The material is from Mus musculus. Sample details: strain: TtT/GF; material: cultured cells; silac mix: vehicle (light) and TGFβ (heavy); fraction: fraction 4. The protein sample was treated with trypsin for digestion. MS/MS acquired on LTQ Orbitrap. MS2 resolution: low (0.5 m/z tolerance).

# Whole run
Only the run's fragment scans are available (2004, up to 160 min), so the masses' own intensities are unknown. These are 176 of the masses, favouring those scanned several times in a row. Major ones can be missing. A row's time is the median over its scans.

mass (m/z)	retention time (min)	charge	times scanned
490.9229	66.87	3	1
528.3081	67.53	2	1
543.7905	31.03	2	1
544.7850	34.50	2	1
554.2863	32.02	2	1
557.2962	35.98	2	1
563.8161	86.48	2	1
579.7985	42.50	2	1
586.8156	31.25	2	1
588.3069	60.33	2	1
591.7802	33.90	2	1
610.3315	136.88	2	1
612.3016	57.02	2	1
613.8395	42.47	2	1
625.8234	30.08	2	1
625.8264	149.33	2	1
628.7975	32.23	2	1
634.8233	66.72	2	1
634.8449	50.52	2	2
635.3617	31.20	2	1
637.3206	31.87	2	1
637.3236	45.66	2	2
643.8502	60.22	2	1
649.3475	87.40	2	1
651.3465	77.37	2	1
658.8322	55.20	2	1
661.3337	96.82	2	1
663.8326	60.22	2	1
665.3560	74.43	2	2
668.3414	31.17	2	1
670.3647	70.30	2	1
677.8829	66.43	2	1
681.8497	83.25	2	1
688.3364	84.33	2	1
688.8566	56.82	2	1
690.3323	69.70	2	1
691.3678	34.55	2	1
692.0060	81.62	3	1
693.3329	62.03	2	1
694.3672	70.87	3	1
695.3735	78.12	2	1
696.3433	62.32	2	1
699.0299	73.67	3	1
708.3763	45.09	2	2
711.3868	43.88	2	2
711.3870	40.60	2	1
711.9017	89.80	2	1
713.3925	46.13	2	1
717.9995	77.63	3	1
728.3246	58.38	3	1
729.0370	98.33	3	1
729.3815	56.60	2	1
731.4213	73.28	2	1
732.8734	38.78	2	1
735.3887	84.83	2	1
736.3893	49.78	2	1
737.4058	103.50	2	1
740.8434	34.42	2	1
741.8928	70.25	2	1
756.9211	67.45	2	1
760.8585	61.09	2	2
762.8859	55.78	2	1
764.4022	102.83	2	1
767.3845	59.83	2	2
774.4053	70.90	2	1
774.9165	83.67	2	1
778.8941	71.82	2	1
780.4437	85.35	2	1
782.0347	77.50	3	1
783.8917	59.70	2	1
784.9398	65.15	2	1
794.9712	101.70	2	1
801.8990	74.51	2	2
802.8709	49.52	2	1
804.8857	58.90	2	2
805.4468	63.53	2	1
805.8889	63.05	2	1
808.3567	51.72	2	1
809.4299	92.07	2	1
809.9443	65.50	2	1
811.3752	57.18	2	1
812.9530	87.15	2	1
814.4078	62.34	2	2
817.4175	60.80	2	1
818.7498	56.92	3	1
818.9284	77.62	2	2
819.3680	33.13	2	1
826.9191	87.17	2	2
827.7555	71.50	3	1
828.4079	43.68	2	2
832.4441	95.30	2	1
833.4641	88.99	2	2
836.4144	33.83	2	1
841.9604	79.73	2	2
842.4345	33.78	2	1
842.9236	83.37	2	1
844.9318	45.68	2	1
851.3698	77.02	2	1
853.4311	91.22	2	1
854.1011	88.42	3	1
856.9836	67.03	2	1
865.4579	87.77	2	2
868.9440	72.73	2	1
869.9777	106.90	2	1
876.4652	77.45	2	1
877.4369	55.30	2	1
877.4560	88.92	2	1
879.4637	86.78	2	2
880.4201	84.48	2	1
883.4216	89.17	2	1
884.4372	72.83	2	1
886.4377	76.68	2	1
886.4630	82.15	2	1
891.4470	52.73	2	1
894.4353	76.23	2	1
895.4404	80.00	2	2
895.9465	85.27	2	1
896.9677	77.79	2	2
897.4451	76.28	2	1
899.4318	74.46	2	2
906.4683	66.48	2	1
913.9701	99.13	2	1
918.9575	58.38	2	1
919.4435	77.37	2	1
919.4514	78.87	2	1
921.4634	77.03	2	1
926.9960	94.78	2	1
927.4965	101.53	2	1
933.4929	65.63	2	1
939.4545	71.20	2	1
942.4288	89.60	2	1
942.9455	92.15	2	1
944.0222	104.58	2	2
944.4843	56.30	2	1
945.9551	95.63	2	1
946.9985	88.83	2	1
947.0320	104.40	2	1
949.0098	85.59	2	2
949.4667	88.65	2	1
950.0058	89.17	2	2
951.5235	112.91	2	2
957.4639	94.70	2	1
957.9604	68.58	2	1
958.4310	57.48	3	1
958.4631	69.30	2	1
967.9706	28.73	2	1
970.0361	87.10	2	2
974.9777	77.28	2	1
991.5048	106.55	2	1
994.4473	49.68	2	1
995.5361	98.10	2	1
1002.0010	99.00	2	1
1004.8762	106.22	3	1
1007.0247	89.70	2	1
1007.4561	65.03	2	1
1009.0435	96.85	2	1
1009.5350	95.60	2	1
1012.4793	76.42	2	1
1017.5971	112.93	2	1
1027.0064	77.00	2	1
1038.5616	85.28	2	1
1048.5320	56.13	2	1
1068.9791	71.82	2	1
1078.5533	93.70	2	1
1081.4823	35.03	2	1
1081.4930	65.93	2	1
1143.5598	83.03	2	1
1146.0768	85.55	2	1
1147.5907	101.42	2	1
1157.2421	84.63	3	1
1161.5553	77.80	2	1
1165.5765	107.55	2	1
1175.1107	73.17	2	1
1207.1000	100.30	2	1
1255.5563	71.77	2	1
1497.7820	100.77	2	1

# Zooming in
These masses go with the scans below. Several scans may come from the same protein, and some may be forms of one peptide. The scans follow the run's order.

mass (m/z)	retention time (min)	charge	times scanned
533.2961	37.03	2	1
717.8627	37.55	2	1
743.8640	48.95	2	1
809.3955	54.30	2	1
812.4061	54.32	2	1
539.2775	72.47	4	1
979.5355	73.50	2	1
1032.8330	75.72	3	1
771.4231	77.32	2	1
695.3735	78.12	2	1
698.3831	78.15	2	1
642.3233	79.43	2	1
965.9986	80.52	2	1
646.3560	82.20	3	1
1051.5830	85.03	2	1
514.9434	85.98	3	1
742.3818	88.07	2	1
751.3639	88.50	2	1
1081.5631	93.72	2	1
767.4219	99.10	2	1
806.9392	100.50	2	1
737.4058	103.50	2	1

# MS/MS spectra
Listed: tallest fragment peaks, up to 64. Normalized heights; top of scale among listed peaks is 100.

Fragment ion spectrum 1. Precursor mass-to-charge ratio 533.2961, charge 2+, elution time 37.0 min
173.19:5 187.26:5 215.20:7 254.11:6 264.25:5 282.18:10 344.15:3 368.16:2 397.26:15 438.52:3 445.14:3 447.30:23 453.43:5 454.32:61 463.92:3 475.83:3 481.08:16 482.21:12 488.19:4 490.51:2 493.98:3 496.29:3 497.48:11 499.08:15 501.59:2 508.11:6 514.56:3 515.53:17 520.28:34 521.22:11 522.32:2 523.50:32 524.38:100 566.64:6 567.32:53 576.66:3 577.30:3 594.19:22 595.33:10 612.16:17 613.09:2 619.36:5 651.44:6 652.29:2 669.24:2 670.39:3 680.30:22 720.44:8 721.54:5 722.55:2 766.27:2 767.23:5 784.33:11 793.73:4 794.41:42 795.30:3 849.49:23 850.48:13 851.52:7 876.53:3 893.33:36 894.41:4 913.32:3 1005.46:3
Ions assigned: 282.18 (y2), 397.26 (y3), 454.32 (y4), 567.32 (y5), 680.30 (y6), 794.41 (y7), 893.33 (y8), 447.30 (y8 2+), 173.19 (b2), 499.08 (b5), 612.16 (b6), 669.24 (b7), 784.33 (b8), 913.32 (b9), 254.11 (b3-H2O), 368.16 (b4-H2O), 481.08 (b5-H2O), 594.19 (b6-H2O), 651.44 (b7-H2O), 766.27 (b8-H2O), 524.38 (parent-H2O 2+), 613.09 (b6 isotope), 795.30 (y7 isotope), 894.41 (y8 isotope)
Best candidate: ATVNLLGDEK[Label:13C(6)] (confidence 0.99)
From: Receptor expression-enhancing protein (Reep5, G3X8R0)

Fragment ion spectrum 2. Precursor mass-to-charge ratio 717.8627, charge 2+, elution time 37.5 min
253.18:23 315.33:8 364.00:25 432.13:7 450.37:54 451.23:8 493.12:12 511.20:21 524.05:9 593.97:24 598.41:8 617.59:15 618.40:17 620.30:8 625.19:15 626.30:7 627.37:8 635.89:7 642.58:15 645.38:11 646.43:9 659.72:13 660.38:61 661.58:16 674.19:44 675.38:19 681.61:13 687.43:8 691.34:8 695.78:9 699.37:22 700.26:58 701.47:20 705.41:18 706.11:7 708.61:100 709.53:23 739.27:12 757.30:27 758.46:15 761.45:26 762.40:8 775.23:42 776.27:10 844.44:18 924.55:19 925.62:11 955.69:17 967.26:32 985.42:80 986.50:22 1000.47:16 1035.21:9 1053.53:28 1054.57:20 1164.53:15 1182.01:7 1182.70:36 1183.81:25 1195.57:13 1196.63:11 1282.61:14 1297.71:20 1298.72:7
Ions assigned: 450.37 (y4), 660.38 (y6), 761.45 (y7), 924.55 (y8), 1053.53 (y9), 1182.70 (y10), 1297.71 (y11), 253.18 (b2), 511.20 (b4), 674.19 (b5), 775.23 (b6), 985.42 (b8), 1195.57 (b10), 598.41 (b10 2+), 1282.61 (b11), 432.13 (y4-H2O), 1164.53 (y10-H2O), 364.00 (b3-H2O), 493.12 (b4-H2O), 757.30 (b6-H2O), 708.61 (parent-H2O 2+), 451.23 (y4 isotope), 675.38 (b5 isotope), 758.46 (b6-H2O isotope), 762.40 (y7 isotope), 776.27 (b6 isotope), 925.62 (y8 isotope), 986.50 (b8 isotope), 1054.57 (y9 isotope), 1183.81 (y10 isotope), 1196.63 (b10 isotope), 1298.72 (y11 isotope)
Best candidate: HDEEYTPLPLSK[Label:13C(6)] (confidence 0.99)
From: Phospholipase A and acyltransferase 3 (Plaat3, Q8R3U1)

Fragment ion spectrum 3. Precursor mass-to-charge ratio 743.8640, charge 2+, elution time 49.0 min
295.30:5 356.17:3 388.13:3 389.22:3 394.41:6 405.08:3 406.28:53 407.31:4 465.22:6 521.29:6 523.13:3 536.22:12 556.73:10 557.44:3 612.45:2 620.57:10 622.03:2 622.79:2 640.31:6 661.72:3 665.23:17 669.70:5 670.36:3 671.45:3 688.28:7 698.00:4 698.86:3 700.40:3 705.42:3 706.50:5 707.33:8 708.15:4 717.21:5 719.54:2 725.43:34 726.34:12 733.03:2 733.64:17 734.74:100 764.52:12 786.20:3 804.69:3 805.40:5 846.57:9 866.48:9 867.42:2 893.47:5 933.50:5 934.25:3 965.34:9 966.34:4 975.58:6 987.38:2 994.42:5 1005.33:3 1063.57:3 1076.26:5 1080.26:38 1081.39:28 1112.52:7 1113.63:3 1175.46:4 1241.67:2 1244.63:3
Ions assigned: 295.30 (y2), 536.22 (y5), 665.23 (y6), 764.52 (y7), 893.47 (y8), 1244.63 (y11), 406.28 (b3), 1063.57 (y10-H2O), 388.13 (b3-H2O), 805.40 (b7-NH3), 934.25 (b8-NH3), 1005.33 (b9-NH3), 1175.46 (b11-NH3), 734.74 (parent-H2O 2+), 407.31 (b3 isotope)
Best candidate: QNYSTEVEAAVNR[Label:13C(6)] (confidence 0.99)
From: Ferritin light chain 1 (Ftl1, P29391)

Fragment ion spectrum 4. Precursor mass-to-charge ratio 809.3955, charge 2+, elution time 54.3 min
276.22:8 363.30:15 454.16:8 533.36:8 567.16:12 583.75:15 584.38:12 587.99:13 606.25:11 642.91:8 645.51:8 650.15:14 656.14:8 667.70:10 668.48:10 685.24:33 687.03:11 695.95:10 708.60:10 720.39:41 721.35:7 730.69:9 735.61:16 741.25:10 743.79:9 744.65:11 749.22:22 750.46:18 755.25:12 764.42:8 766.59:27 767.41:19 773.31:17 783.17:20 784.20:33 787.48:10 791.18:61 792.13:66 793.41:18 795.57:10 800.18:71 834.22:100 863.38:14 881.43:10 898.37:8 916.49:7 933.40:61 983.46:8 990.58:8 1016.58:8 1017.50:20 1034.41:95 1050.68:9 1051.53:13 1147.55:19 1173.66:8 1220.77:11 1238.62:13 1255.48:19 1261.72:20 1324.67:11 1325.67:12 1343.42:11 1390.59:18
Ions assigned: 276.22 (y2), 363.30 (y3), 606.25 (y5), 720.39 (y7), 834.22 (y8), 933.40 (y9), 1034.41 (y10), 1147.55 (y11), 1261.72 (y12), 1390.59 (y13), 695.95 (y13 2+), 584.38 (b5), 685.24 (b6), 784.20 (b7), 898.37 (b8), 1255.48 (b12), 916.49 (y9-NH3), 1016.58 (y10-H2O), 454.16 (b4-NH3), 567.16 (b5-NH3), 881.43 (b8-NH3), 1051.53 (b11-H2O), 1238.62 (b12-NH3), 1324.67 (b13-H2O), 1325.67 (b13-NH3), 800.18 (parent-H2O 2+), 721.35 (y7 isotope)
Best candidate: LNENLTVNGGGWSEK (confidence 0.99)
From: Protein LYRIC (Mtdh, Q80WJ7)

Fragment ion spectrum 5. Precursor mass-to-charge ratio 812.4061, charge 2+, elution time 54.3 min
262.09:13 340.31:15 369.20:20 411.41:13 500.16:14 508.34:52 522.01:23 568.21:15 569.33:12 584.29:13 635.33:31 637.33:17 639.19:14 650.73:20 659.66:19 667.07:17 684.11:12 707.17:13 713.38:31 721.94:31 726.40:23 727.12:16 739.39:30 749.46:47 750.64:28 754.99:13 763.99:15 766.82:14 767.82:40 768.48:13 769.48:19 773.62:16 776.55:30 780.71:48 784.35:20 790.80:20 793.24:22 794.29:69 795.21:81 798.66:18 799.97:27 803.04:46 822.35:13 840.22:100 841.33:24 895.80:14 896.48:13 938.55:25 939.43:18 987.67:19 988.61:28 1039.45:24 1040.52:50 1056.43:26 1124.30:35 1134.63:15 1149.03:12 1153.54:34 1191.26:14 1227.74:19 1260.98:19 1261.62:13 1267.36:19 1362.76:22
Compared with scan 4, the neutral mass is about 6.02 Da heavier. The peaks in common include that scan's b5 and b7. Moved by the same mass: that scan's y3 to 369.20, y7 to 726.40, y8 to 840.22, y10 to 1040.52, y11 to 1153.54.
Ions assigned: 369.20 (y3), 726.40 (y7), 840.22 (y8), 1040.52 (y10), 1153.54 (y11), 584.29 (b5), 784.35 (b7), 822.35 (y8-H2O), 340.31 (b3-NH3), 938.55 (b9-NH3), 803.04 (parent-H2O 2+), 841.33 (y8 isotope)
Best candidate: LNENLTVNGGGWSEK[Label:13C(6)] (confidence 0.99)
From: Protein LYRIC (Mtdh, Q80WJ7)

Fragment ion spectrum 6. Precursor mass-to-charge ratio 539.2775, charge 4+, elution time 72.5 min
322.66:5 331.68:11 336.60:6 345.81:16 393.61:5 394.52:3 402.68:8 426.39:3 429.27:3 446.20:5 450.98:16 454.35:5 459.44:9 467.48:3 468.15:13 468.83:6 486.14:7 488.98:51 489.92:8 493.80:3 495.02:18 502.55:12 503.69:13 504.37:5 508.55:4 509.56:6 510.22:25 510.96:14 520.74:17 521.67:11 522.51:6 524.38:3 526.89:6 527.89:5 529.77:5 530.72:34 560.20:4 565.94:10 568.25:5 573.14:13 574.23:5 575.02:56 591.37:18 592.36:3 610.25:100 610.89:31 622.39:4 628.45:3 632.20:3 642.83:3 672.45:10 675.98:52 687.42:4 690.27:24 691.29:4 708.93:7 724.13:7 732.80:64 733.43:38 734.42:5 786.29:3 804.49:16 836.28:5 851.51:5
Ions assigned: 610.89 (y10 2+), 732.80 (y12 2+), 488.98 (y12 3+), 690.27 (b6), 345.81 (b6 2+), 503.69 (b9 2+), 691.29 (b6 isotope)
Best candidate: YNISDPLMALQRDFETLK (confidence 0.90)
From: CTTNBP2 N-terminal-like protein (Cttnbp2nl, Q99LJ0)

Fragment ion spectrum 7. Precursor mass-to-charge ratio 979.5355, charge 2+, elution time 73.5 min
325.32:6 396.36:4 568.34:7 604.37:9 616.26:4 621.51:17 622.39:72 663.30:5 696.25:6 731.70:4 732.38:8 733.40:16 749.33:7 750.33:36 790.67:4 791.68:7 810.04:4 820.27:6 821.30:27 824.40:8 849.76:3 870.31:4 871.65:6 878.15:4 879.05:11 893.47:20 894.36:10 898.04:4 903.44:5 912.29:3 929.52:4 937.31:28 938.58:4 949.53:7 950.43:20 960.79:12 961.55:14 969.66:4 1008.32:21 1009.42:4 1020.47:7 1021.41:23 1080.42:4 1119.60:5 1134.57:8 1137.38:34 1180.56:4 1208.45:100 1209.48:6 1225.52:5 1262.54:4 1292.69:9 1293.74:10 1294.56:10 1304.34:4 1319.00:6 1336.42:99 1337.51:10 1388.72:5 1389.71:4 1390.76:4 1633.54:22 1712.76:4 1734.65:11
Ions assigned: 622.39 (y6), 750.33 (y7), 821.30 (y8), 950.43 (y9), 1021.41 (y10), 1134.57 (y11), 1262.54 (y12), 568.34 (b6), 696.25 (b7), 824.40 (b8), 937.31 (b9), 1008.32 (b10), 1137.38 (b11), 1208.45 (b12), 1336.42 (b13), 1633.54 (b16), 1734.65 (b17), 1119.60 (b11-H2O), 1180.56 (a12), 1009.42 (b10 isotope), 1209.48 (b12 isotope), 1337.51 (b13 isotope)
Best candidate: ALQAAIQQLAEAQPEATAK[Label:13C(6)] (confidence 0.99)
From: Stalled ribosome sensor GCN1 (Gcn1, E9PVA8)

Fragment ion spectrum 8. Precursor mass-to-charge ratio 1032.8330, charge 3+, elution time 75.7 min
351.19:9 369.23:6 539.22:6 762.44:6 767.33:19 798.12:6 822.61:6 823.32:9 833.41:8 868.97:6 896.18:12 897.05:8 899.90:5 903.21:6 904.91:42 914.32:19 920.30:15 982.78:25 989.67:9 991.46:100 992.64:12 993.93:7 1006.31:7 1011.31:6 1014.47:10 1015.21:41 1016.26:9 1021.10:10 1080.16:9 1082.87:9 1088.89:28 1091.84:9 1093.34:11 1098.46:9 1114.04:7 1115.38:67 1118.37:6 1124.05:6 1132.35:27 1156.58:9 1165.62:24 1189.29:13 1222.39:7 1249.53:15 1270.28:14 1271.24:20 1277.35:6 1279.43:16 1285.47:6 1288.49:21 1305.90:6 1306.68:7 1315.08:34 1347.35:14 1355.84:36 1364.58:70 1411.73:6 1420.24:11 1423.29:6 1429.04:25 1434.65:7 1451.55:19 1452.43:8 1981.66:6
Ions assigned: 369.23 (y3), 539.22 (y5), 767.33 (y7), 914.32 (y8), 1115.38 (y10), 823.32 (y15 2+), 904.91 (y16 2+), 989.67 (y18 2+), 1088.89 (y20 2+), 1132.35 (y21 2+), 1189.29 (y22 2+), 1271.24 (y23 2+), 833.41 (b7), 920.30 (b8), 1118.37 (b10), 1288.49 (b12), 1451.55 (b13), 991.46 (b18 2+), 1091.84 (b20 2+), 1165.62 (b21 2+), 1222.39 (b22 2+), 1279.43 (b23 2+), 1315.08 (b24 2+), 1364.58 (b25 2+), 1429.04 (b26 2+), 1011.31 (y9-NH3), 1098.46 (y10-NH3), 903.21 (b8-NH3), 1434.65 (b13-NH3), 868.97 (b16-H2O 2+), 1082.87 (b20-H2O 2+), 1156.58 (b21-H2O 2+), 1305.90 (b24-H2O 2+), 1355.84 (b25-H2O 2+), 1420.24 (b26-H2O 2+), 1452.43 (b13 isotope)
Best candidate: VITNQYNSPTGLYSSENISNFNNAVESK[Label:13C(6)] (confidence 0.90)
From: PDZ and LIM domain protein 1 (Pdlim1, O70400)

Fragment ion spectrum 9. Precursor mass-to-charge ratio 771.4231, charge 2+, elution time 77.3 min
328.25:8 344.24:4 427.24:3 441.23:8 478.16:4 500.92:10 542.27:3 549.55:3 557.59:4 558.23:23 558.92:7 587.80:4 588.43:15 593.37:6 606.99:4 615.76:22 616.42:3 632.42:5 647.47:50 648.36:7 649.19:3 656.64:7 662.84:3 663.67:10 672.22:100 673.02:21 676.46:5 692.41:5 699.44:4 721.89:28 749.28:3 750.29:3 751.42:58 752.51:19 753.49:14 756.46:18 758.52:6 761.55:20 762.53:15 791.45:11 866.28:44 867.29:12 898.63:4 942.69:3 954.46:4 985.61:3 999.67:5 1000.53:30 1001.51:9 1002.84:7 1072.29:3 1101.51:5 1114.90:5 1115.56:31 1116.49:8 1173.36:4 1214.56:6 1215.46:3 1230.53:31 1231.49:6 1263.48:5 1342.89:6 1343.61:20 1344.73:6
Ions assigned: 328.25 (y2), 441.23 (y3), 588.43 (y4), 751.42 (y5), 866.28 (y6), 1000.53 (y7), 500.92 (y7 2+), 1115.56 (y8), 558.23 (y8 2+), 1230.53 (y9), 615.76 (y9 2+), 1343.61 (y10), 672.22 (y10 2+), 721.89 (y11 2+), 427.24 (b4), 542.27 (b5), 676.46 (b6), 791.45 (b7), 954.46 (b8), 1101.51 (b9), 1214.56 (b10), 752.51 (y5 isotope), 867.29 (y6 isotope), 1001.51 (y7 isotope), 1116.49 (y8 isotope), 1215.46 (b10 isotope), 1231.49 (y9 isotope)
Best candidate: VVLDDK[Label:13C(6)]DYFLFR[Label:13C(6)] (confidence 0.99)
From: 10 kDa heat shock protein, mitochondrial (Hspe1, Q64433)

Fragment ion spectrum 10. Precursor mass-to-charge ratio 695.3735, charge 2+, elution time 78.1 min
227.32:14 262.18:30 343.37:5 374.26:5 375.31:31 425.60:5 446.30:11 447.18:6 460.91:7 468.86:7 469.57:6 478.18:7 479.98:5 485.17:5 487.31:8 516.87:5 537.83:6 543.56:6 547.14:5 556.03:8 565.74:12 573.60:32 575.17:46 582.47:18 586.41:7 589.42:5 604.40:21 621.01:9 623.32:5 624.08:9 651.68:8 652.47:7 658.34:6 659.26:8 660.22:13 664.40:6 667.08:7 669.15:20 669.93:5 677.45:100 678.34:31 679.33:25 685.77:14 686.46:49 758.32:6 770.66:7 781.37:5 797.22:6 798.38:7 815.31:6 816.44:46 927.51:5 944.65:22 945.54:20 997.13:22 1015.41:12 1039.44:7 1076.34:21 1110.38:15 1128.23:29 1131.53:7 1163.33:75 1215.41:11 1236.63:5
Ions assigned: 262.18 (y2), 375.31 (y3), 446.30 (y4), 575.17 (y5), 816.44 (y7), 1076.34 (y9), 1163.33 (y10), 582.47 (y10 2+), 227.32 (b2), 815.31 (b7), 944.65 (b8), 1015.41 (b9), 1215.41 (b11), 669.15 (b6-H2O), 797.22 (b7-H2O), 1110.38 (b10-H2O), 659.26 (a6), 686.46 (parent-H2O 2+)
Best candidate: LLSMELQEALSR (confidence 0.99)
From: Protein canopy homolog 4 (Cnpy4, Q8BQ47)

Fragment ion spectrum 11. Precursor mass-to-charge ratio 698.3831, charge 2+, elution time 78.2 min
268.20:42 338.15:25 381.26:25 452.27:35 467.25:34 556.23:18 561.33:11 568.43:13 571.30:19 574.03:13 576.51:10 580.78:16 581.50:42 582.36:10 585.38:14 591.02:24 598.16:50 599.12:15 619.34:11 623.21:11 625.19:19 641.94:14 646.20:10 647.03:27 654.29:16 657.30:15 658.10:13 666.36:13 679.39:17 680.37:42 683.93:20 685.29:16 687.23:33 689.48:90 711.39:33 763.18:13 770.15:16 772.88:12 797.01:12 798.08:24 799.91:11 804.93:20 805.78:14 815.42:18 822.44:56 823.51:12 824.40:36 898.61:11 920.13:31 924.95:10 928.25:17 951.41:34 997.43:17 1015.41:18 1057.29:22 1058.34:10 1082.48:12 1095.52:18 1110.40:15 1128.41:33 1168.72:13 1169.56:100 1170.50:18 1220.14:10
Relative to scan 10, the neutral mass is about 6.02 Da heavier. Shared peaks include scan 10's b7 and b9. Moved by the same mass: that scan's y2 to 268.20, y3 to 381.26, y4 to 452.27, y5 to 581.50, y7 to 822.44.
Ions assigned: 268.20 (y2), 381.26 (y3), 452.27 (y4), 581.50 (y5), 822.44 (y7), 951.41 (y8), 1082.48 (y9), 1169.56 (y10), 585.38 (y10 2+), 641.94 (y11 2+), 687.23 (b6), 815.42 (b7), 1015.41 (b9), 1128.41 (b10), 556.23 (b5-H2O), 997.43 (b9-H2O), 689.48 (parent-H2O 2+), 582.36 (y5 isotope), 823.51 (y7 isotope), 1170.50 (y10 isotope)
Best candidate: LLSMELQEALSR[Label:13C(6)] (confidence 0.99)
From: Protein canopy homolog 4 (Cnpy4, Q8BQ47)

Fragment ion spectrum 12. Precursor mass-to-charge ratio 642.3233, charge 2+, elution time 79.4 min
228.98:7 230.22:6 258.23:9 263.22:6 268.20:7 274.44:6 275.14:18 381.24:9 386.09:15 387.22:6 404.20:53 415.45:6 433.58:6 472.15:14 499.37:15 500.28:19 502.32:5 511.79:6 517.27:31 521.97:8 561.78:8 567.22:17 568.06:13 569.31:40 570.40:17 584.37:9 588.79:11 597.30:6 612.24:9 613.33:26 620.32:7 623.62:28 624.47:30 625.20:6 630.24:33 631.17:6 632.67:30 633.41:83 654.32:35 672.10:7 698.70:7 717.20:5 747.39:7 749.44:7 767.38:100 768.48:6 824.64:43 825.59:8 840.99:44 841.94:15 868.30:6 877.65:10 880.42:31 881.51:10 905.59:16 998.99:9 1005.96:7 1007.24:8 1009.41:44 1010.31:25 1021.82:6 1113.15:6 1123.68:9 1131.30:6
Ions assigned: 268.20 (y2), 381.24 (y3), 567.22 (y4), 654.32 (y5), 767.38 (y6), 880.42 (y7), 1009.41 (y8), 1123.68 (y9), 275.14 (b2), 404.20 (b3), 517.27 (b4), 630.24 (b5), 717.20 (b6), 1131.30 (b9), 749.44 (y6-H2O), 386.09 (b3-H2O), 500.28 (b4-NH3), 612.24 (b5-H2O), 613.33 (b5-NH3), 633.41 (parent-H2O 2+), 631.17 (b5 isotope), 768.48 (y6 isotope), 881.51 (y7 isotope), 1010.31 (y8 isotope)
Best candidate: C[Carbamidomethyl]NEIISWLDK[Label:13C(6)] (confidence 0.99)
From: Heat shock cognate 71 kDa protein (Hspa8, P63017)

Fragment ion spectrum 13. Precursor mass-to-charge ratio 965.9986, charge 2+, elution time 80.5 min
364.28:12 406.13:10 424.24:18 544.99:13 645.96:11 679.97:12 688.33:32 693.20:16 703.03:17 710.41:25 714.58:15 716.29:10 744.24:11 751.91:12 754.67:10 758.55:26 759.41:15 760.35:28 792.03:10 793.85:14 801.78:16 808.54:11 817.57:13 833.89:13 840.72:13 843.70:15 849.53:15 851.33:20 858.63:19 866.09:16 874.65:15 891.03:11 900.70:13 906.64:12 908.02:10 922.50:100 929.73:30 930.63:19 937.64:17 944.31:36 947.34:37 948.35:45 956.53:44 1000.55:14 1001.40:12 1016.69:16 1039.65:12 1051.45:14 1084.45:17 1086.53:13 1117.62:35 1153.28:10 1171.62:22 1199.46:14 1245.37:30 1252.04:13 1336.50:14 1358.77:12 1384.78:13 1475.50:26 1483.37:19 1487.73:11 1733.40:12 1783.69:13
Ions assigned: 693.20 (y6), 1117.62 (y10), 1245.37 (y11), 1358.77 (y12), 679.97 (y12 2+), 793.85 (y14 2+), 851.33 (y15 2+), 908.02 (y16 2+), 1051.45 (b9), 1783.69 (b16), 956.53 (parent-H2O 2+)
Best candidate: DLDEVLQTHSVFVNVSK via the M+1 peak (confidence 0.90)

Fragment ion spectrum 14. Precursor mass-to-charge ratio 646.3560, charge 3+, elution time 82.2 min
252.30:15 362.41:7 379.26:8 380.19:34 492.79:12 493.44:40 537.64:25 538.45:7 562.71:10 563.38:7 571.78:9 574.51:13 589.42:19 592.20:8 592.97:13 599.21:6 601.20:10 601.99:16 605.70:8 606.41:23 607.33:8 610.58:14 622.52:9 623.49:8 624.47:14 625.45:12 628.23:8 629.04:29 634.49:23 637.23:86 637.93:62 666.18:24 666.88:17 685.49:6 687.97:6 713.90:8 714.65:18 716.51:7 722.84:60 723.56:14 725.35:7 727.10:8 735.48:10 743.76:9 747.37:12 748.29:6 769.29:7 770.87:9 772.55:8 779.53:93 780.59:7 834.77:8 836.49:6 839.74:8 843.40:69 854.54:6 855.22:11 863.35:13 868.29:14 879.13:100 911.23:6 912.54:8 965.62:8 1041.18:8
Ions assigned: 252.30 (y2), 380.19 (y3), 493.44 (y4), 606.41 (y5), 735.48 (y6), 863.35 (y7), 687.97 (y12 2+), 723.56 (y13 2+), 563.38 (b5), 537.64 (b10 2+), 601.99 (b11 2+), 722.84 (b13 2+), 779.53 (b14 2+), 843.40 (b15 2+), 879.13 (b16 2+), 589.42 (y5-NH3), 592.97 (b11-H2O 2+), 713.90 (b13-H2O 2+), 607.33 (y5 isotope)
Best candidate: HLLQAPLDDAQEILQAR[Label:13C(6)] (confidence 0.99)
From: Protein transport protein Sec23B (Sec23b, Q9D662)

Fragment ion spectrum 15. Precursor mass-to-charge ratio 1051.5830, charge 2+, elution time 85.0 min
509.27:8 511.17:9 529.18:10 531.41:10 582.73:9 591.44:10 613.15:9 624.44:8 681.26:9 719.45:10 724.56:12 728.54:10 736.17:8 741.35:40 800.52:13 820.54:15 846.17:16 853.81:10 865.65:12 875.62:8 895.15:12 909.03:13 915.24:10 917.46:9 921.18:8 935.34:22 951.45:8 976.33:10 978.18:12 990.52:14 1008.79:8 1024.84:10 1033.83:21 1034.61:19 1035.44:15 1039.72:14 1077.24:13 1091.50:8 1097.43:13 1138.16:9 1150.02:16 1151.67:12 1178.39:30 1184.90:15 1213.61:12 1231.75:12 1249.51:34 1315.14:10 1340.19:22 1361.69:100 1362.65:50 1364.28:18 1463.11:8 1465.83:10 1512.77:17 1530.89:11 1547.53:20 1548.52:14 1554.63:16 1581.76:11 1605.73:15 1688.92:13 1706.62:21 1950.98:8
Ions assigned: 509.27 (y5), 736.17 (y7), 935.34 (y9), 1151.67 (y11), 1361.69 (y13), 681.26 (y13 2+), 1547.53 (y14), 741.35 (b6), 951.45 (b8), 1465.83 (b13), 917.46 (y9-H2O), 1362.65 (y13 isotope), 1548.52 (y14 isotope)
Best candidate: LLEQAWPLSEAQVQASVVK[Label:13C(6)] (confidence 0.90)
From: Treacle protein (Tcof1, O08784)

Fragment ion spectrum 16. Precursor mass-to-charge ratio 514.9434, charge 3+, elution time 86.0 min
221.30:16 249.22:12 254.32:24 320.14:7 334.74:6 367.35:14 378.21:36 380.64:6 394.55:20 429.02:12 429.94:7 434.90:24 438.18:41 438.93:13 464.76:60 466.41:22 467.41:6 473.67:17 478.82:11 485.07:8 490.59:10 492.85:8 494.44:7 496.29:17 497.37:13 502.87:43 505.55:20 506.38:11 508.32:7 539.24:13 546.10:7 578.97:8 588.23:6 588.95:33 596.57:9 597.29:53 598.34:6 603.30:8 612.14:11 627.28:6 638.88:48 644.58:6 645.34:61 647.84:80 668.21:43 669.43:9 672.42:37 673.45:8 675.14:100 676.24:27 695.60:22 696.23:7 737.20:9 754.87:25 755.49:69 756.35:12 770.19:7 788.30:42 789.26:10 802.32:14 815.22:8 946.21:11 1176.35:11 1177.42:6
Ions assigned: 254.32 (y2), 367.35 (y3), 466.41 (y4), 597.29 (y5), 668.21 (y6), 334.74 (y6 2+), 755.49 (y7), 378.21 (y7 2+), 434.90 (y8 2+), 612.14 (y11 2+), 647.84 (y12 2+), 249.22 (b2), 320.14 (b3), 546.10 (b5), 675.14 (b6), 788.30 (b7), 394.55 (b7 2+), 438.18 (b8 2+), 946.21 (b9), 473.67 (b9 2+), 539.24 (b10 2+), 1176.35 (b11), 588.95 (b11 2+), 645.34 (b12 2+), 695.60 (b13 2+), 603.30 (y11-H2O 2+), 464.76 (b9-H2O 2+), 467.41 (y4 isotope), 598.34 (y5 isotope), 676.24 (b6 isotope), 756.35 (y7 isotope), 789.26 (b7 isotope), 1177.42 (b11 isotope)
Best candidate: TFAPEEISAMVLTK[Label:13C(6)] (confidence 0.99)
From: Endoplasmic reticulum chaperone BiP (Hspa5, P20029)

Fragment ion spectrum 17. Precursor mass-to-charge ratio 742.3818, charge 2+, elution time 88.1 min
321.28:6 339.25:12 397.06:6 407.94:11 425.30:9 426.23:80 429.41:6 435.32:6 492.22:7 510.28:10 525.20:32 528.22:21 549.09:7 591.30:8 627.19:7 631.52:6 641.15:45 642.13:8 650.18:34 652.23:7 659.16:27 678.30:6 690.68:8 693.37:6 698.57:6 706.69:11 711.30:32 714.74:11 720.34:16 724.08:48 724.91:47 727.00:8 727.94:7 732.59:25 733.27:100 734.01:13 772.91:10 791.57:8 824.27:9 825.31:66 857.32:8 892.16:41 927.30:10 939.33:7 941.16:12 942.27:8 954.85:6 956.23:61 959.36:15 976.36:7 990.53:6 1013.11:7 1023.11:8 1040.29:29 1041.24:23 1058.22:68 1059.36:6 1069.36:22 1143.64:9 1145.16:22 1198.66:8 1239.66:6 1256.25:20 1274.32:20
Ions assigned: 339.25 (y3), 426.23 (y4), 525.20 (y5), 711.30 (y6), 825.31 (y7), 956.23 (y8), 1069.36 (y9), 1198.66 (y10), 650.18 (y11 2+), 706.69 (y12 2+), 528.22 (b5), 659.16 (b6), 959.36 (b8), 1058.22 (b9), 1274.32 (b11), 693.37 (y6-H2O), 939.33 (y8-NH3), 397.06 (b4-H2O), 510.28 (b5-H2O), 1040.29 (b9-H2O), 641.15 (b6-H2O or y11-H2O 2+), 733.27 (parent-H2O 2+), 1041.24 (b9-H2O isotope), 1059.36 (b9 isotope)
Best candidate: ALTELMNWVSEGK[Label:13C(6)] (confidence 0.99)
From: Prostaglandin reductase 1 (Ptgr1, Q91YR9)

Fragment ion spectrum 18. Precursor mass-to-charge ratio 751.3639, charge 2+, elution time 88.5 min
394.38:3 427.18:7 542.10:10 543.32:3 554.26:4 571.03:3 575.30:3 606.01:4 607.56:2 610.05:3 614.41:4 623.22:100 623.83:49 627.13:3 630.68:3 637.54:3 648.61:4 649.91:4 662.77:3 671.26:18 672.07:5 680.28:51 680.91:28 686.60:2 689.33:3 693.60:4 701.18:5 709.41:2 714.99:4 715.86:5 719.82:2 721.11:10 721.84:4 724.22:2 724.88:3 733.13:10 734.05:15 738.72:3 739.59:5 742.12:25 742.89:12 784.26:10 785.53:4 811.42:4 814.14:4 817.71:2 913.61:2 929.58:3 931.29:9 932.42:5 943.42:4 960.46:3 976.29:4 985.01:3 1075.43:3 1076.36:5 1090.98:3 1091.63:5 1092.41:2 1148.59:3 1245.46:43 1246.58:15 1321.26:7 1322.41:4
Ions assigned: 427.18 (y3), 542.10 (y4), 671.26 (y5), 784.26 (y6), 931.29 (y7), 1245.46 (y10), 623.22 (y10 2+), 680.28 (y11 2+), 571.03 (b6), 960.46 (b9), 1075.43 (b10), 701.18 (b7-NH3), 814.14 (b8-NH3), 742.12 (parent-H2O 2+), 672.07 (y5 isotope), 932.42 (y7 isotope), 1246.58 (y10 isotope)
Best candidate: AANPGC[Carbamidomethyl]FLEDFVR[Label:13C(6)] (confidence 0.99)
From: Rab3 GTPase-activating protein catalytic subunit (Rab3gap1, Q80UJ7)

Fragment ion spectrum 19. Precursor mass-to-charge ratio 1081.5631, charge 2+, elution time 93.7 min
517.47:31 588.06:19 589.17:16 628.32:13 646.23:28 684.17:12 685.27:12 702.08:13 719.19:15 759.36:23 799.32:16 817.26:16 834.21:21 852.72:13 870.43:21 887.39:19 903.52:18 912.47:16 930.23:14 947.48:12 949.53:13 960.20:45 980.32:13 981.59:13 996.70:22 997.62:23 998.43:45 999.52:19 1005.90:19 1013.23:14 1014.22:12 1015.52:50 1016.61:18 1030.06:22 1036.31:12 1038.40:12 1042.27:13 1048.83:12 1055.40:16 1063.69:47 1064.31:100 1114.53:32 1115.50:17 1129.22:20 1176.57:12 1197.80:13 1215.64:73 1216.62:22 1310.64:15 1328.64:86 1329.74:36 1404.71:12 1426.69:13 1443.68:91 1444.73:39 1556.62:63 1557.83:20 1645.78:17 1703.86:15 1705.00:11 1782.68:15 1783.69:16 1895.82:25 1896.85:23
Ions assigned: 646.23 (y5), 759.36 (y6), 887.39 (y7), 1015.52 (y8), 1114.53 (y9), 1215.64 (y10), 1328.64 (y11), 1443.68 (y12), 1556.62 (y13), 1703.86 (y14), 960.20 (y16 2+), 719.19 (b6), 834.21 (b7), 947.48 (b8), 1645.78 (b14), 1782.68 (b15), 1895.82 (b16), 628.32 (y5-H2O), 870.43 (y7-NH3), 998.43 (y8-NH3), 1310.64 (y11-H2O), 1426.69 (y12-NH3), 588.06 (b5-H2O), 817.26 (b7-NH3), 930.23 (b8-NH3), 999.52 (y8-NH3 isotope), 1016.61 (y8 isotope), 1115.50 (y9 isotope), 1216.62 (y10 isotope), 1329.74 (y11 isotope), 1444.73 (y12 isotope), 1705.00 (y14 isotope), 1783.69 (b15 isotope), 1896.85 (b16 isotope)
Best candidate: NENTFLDLTVQQIEHLNK[Label:13C(6)] (confidence 0.99)
From: UTP--glucose-1-phosphate uridylyltransferase (Ugp2, Q91ZJ5)

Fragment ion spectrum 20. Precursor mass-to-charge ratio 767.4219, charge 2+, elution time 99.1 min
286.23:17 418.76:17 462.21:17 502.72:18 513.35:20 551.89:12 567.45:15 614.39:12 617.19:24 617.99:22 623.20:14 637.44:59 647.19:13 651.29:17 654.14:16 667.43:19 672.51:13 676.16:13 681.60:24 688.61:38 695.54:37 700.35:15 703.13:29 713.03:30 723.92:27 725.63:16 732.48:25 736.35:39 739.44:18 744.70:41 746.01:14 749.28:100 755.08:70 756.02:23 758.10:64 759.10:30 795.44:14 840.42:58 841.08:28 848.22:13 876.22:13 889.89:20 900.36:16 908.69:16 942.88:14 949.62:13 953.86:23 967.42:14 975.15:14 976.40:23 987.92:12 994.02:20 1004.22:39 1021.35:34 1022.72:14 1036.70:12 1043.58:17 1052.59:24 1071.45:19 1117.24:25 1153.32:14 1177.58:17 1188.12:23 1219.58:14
Ions assigned: 567.45 (y4), 795.44 (y6), 908.69 (y7), 1021.35 (y8), 1177.58 (y10), 688.61 (y12 2+), 513.35 (b6), 739.44 (b8), 967.42 (b10), 949.62 (b10-H2O), 758.10 (parent-H2O 2+)
Best candidate: ASPTGVILDLWEAR[Label:13C(6)] (confidence 0.99)
From: Netrin receptor UNC5B (Unc5b, Q8K1S3)

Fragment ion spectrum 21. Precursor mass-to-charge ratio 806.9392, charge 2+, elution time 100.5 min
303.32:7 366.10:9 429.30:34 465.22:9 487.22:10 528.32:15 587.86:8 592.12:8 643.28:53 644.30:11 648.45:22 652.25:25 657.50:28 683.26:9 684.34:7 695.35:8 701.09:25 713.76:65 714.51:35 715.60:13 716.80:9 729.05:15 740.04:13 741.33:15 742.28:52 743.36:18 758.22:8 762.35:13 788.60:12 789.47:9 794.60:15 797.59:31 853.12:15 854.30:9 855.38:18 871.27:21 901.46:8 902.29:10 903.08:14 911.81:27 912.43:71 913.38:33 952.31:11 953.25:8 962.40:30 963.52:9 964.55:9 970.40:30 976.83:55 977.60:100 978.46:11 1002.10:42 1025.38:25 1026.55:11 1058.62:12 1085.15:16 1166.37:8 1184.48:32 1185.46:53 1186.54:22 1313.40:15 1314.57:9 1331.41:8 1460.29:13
Ions assigned: 429.30 (y3), 528.32 (y4), 643.28 (y5), 742.28 (y6), 855.38 (y7), 912.43 (y8), 1025.38 (y9), 1185.46 (y10), 657.50 (y11 2+), 713.76 (y12 2+), 701.09 (b6), 758.22 (b7), 871.27 (b8), 970.40 (b9), 1184.48 (b11), 1331.41 (b12), 683.26 (b6-H2O), 741.33 (b7-NH3), 952.31 (b9-H2O), 1166.37 (b11-H2O), 1313.40 (y11 or b12-H2O), 797.59 (parent-H2O 2+), 644.30 (y5 isotope), 743.36 (y6 isotope), 913.38 (y8 isotope), 953.25 (b9-H2O isotope), 1026.55 (y9 isotope), 1186.54 (y10 isotope)
Best candidate: SVLQC[Carbamidomethyl]LGIVDVFEK[Label:13C(6)] (confidence 0.99)
From: R86 (Serpinb9b, Q9DAV6)

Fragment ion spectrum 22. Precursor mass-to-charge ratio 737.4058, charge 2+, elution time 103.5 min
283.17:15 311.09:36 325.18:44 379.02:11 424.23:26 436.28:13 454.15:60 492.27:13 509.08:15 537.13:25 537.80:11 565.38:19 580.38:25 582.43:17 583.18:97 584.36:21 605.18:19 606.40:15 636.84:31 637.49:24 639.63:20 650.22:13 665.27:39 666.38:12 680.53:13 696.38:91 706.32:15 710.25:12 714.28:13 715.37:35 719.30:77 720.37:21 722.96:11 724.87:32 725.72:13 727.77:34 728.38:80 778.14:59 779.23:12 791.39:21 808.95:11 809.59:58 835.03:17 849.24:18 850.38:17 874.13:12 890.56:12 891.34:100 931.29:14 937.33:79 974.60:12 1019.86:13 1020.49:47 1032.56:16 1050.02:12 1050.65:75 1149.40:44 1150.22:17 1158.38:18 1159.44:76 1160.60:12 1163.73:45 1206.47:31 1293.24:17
Ions assigned: 325.18 (y3), 454.15 (y4), 583.18 (y5), 696.38 (y6), 809.59 (y7), 937.33 (y8), 1050.65 (y9), 1163.73 (y10), 582.43 (y10 2+), 311.09 (b2), 424.23 (b3), 537.13 (b4), 665.27 (b5), 778.14 (b6), 891.34 (b7), 1020.49 (b8), 1149.40 (b9), 1206.47 (b10), 791.39 (y7-H2O), 1032.56 (y9-H2O), 283.17 (a2), 728.38 (parent-H2O 2+), 584.36 (y5 isotope), 666.38 (b5 isotope), 779.23 (b6 isotope), 1150.22 (b9 isotope)
Best candidate: FYIIQLLEEGSR[Label:13C(6)] (confidence 0.99)
From: Protein mono-ADP-ribosyltransferase PARP3 (Parp3, Q3ULW8)

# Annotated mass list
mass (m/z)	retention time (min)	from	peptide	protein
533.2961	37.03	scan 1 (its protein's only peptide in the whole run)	ATVNLLGDEK[Label:13C(6)]	Reep5 (rests on one peptide)
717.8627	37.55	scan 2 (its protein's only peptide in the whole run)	HDEEYTPLPLSK[Label:13C(6)]	Plaat3 (rests on one peptide)
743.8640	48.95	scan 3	QNYSTEVEAAVNR[Label:13C(6)]	Ftl1
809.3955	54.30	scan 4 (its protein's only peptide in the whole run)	LNENLTVNGGGWSEK	Mtdh (rests on one peptide)
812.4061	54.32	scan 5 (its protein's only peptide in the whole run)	LNENLTVNGGGWSEK[Label:13C(6)]	Mtdh (rests on one peptide)
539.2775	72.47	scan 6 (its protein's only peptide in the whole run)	YNISDPLMALQRDFETLK	Cttnbp2nl (rests on one peptide)
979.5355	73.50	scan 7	ALQAAIQQLAEAQPEATAK[Label:13C(6)]	Gcn1
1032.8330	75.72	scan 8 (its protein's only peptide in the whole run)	VITNQYNSPTGLYSSENISNFNNAVESK[Label:13C(6)]	Pdlim1 (rests on one peptide)
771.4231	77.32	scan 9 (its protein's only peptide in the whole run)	VVLDDK[Label:13C(6)]DYFLFR[Label:13C(6)]	Hspe1 (rests on one peptide)
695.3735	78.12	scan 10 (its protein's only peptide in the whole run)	LLSMELQEALSR	Cnpy4 (rests on one peptide)
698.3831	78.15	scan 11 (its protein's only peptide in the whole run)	LLSMELQEALSR[Label:13C(6)]	Cnpy4 (rests on one peptide)
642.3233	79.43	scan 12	C[Carbamidomethyl]NEIISWLDK[Label:13C(6)]	Hspa8
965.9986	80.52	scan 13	DLDEVLQTHSVFVNVSK via the M+1 peak	-
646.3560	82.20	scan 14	HLLQAPLDDAQEILQAR[Label:13C(6)]	Sec23b
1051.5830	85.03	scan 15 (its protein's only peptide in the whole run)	LLEQAWPLSEAQVQASVVK[Label:13C(6)]	Tcof1 (rests on one peptide)
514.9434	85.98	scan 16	TFAPEEISAMVLTK[Label:13C(6)]	Hspa5
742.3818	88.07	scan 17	ALTELMNWVSEGK[Label:13C(6)]	Ptgr1
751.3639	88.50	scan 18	AANPGC[Carbamidomethyl]FLEDFVR[Label:13C(6)]	Rab3gap1
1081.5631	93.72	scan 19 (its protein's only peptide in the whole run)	NENTFLDLTVQQIEHLNK[Label:13C(6)]	Ugp2 (rests on one peptide)
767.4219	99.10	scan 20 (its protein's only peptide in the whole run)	ASPTGVILDLWEAR[Label:13C(6)]	Unc5b (rests on one peptide)
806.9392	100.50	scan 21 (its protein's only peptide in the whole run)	SVLQC[Carbamidomethyl]LGIVDVFEK[Label:13C(6)]	Serpinb9b (rests on one peptide)
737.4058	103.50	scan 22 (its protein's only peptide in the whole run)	FYIIQLLEEGSR[Label:13C(6)]	Parp3 (rests on one peptide)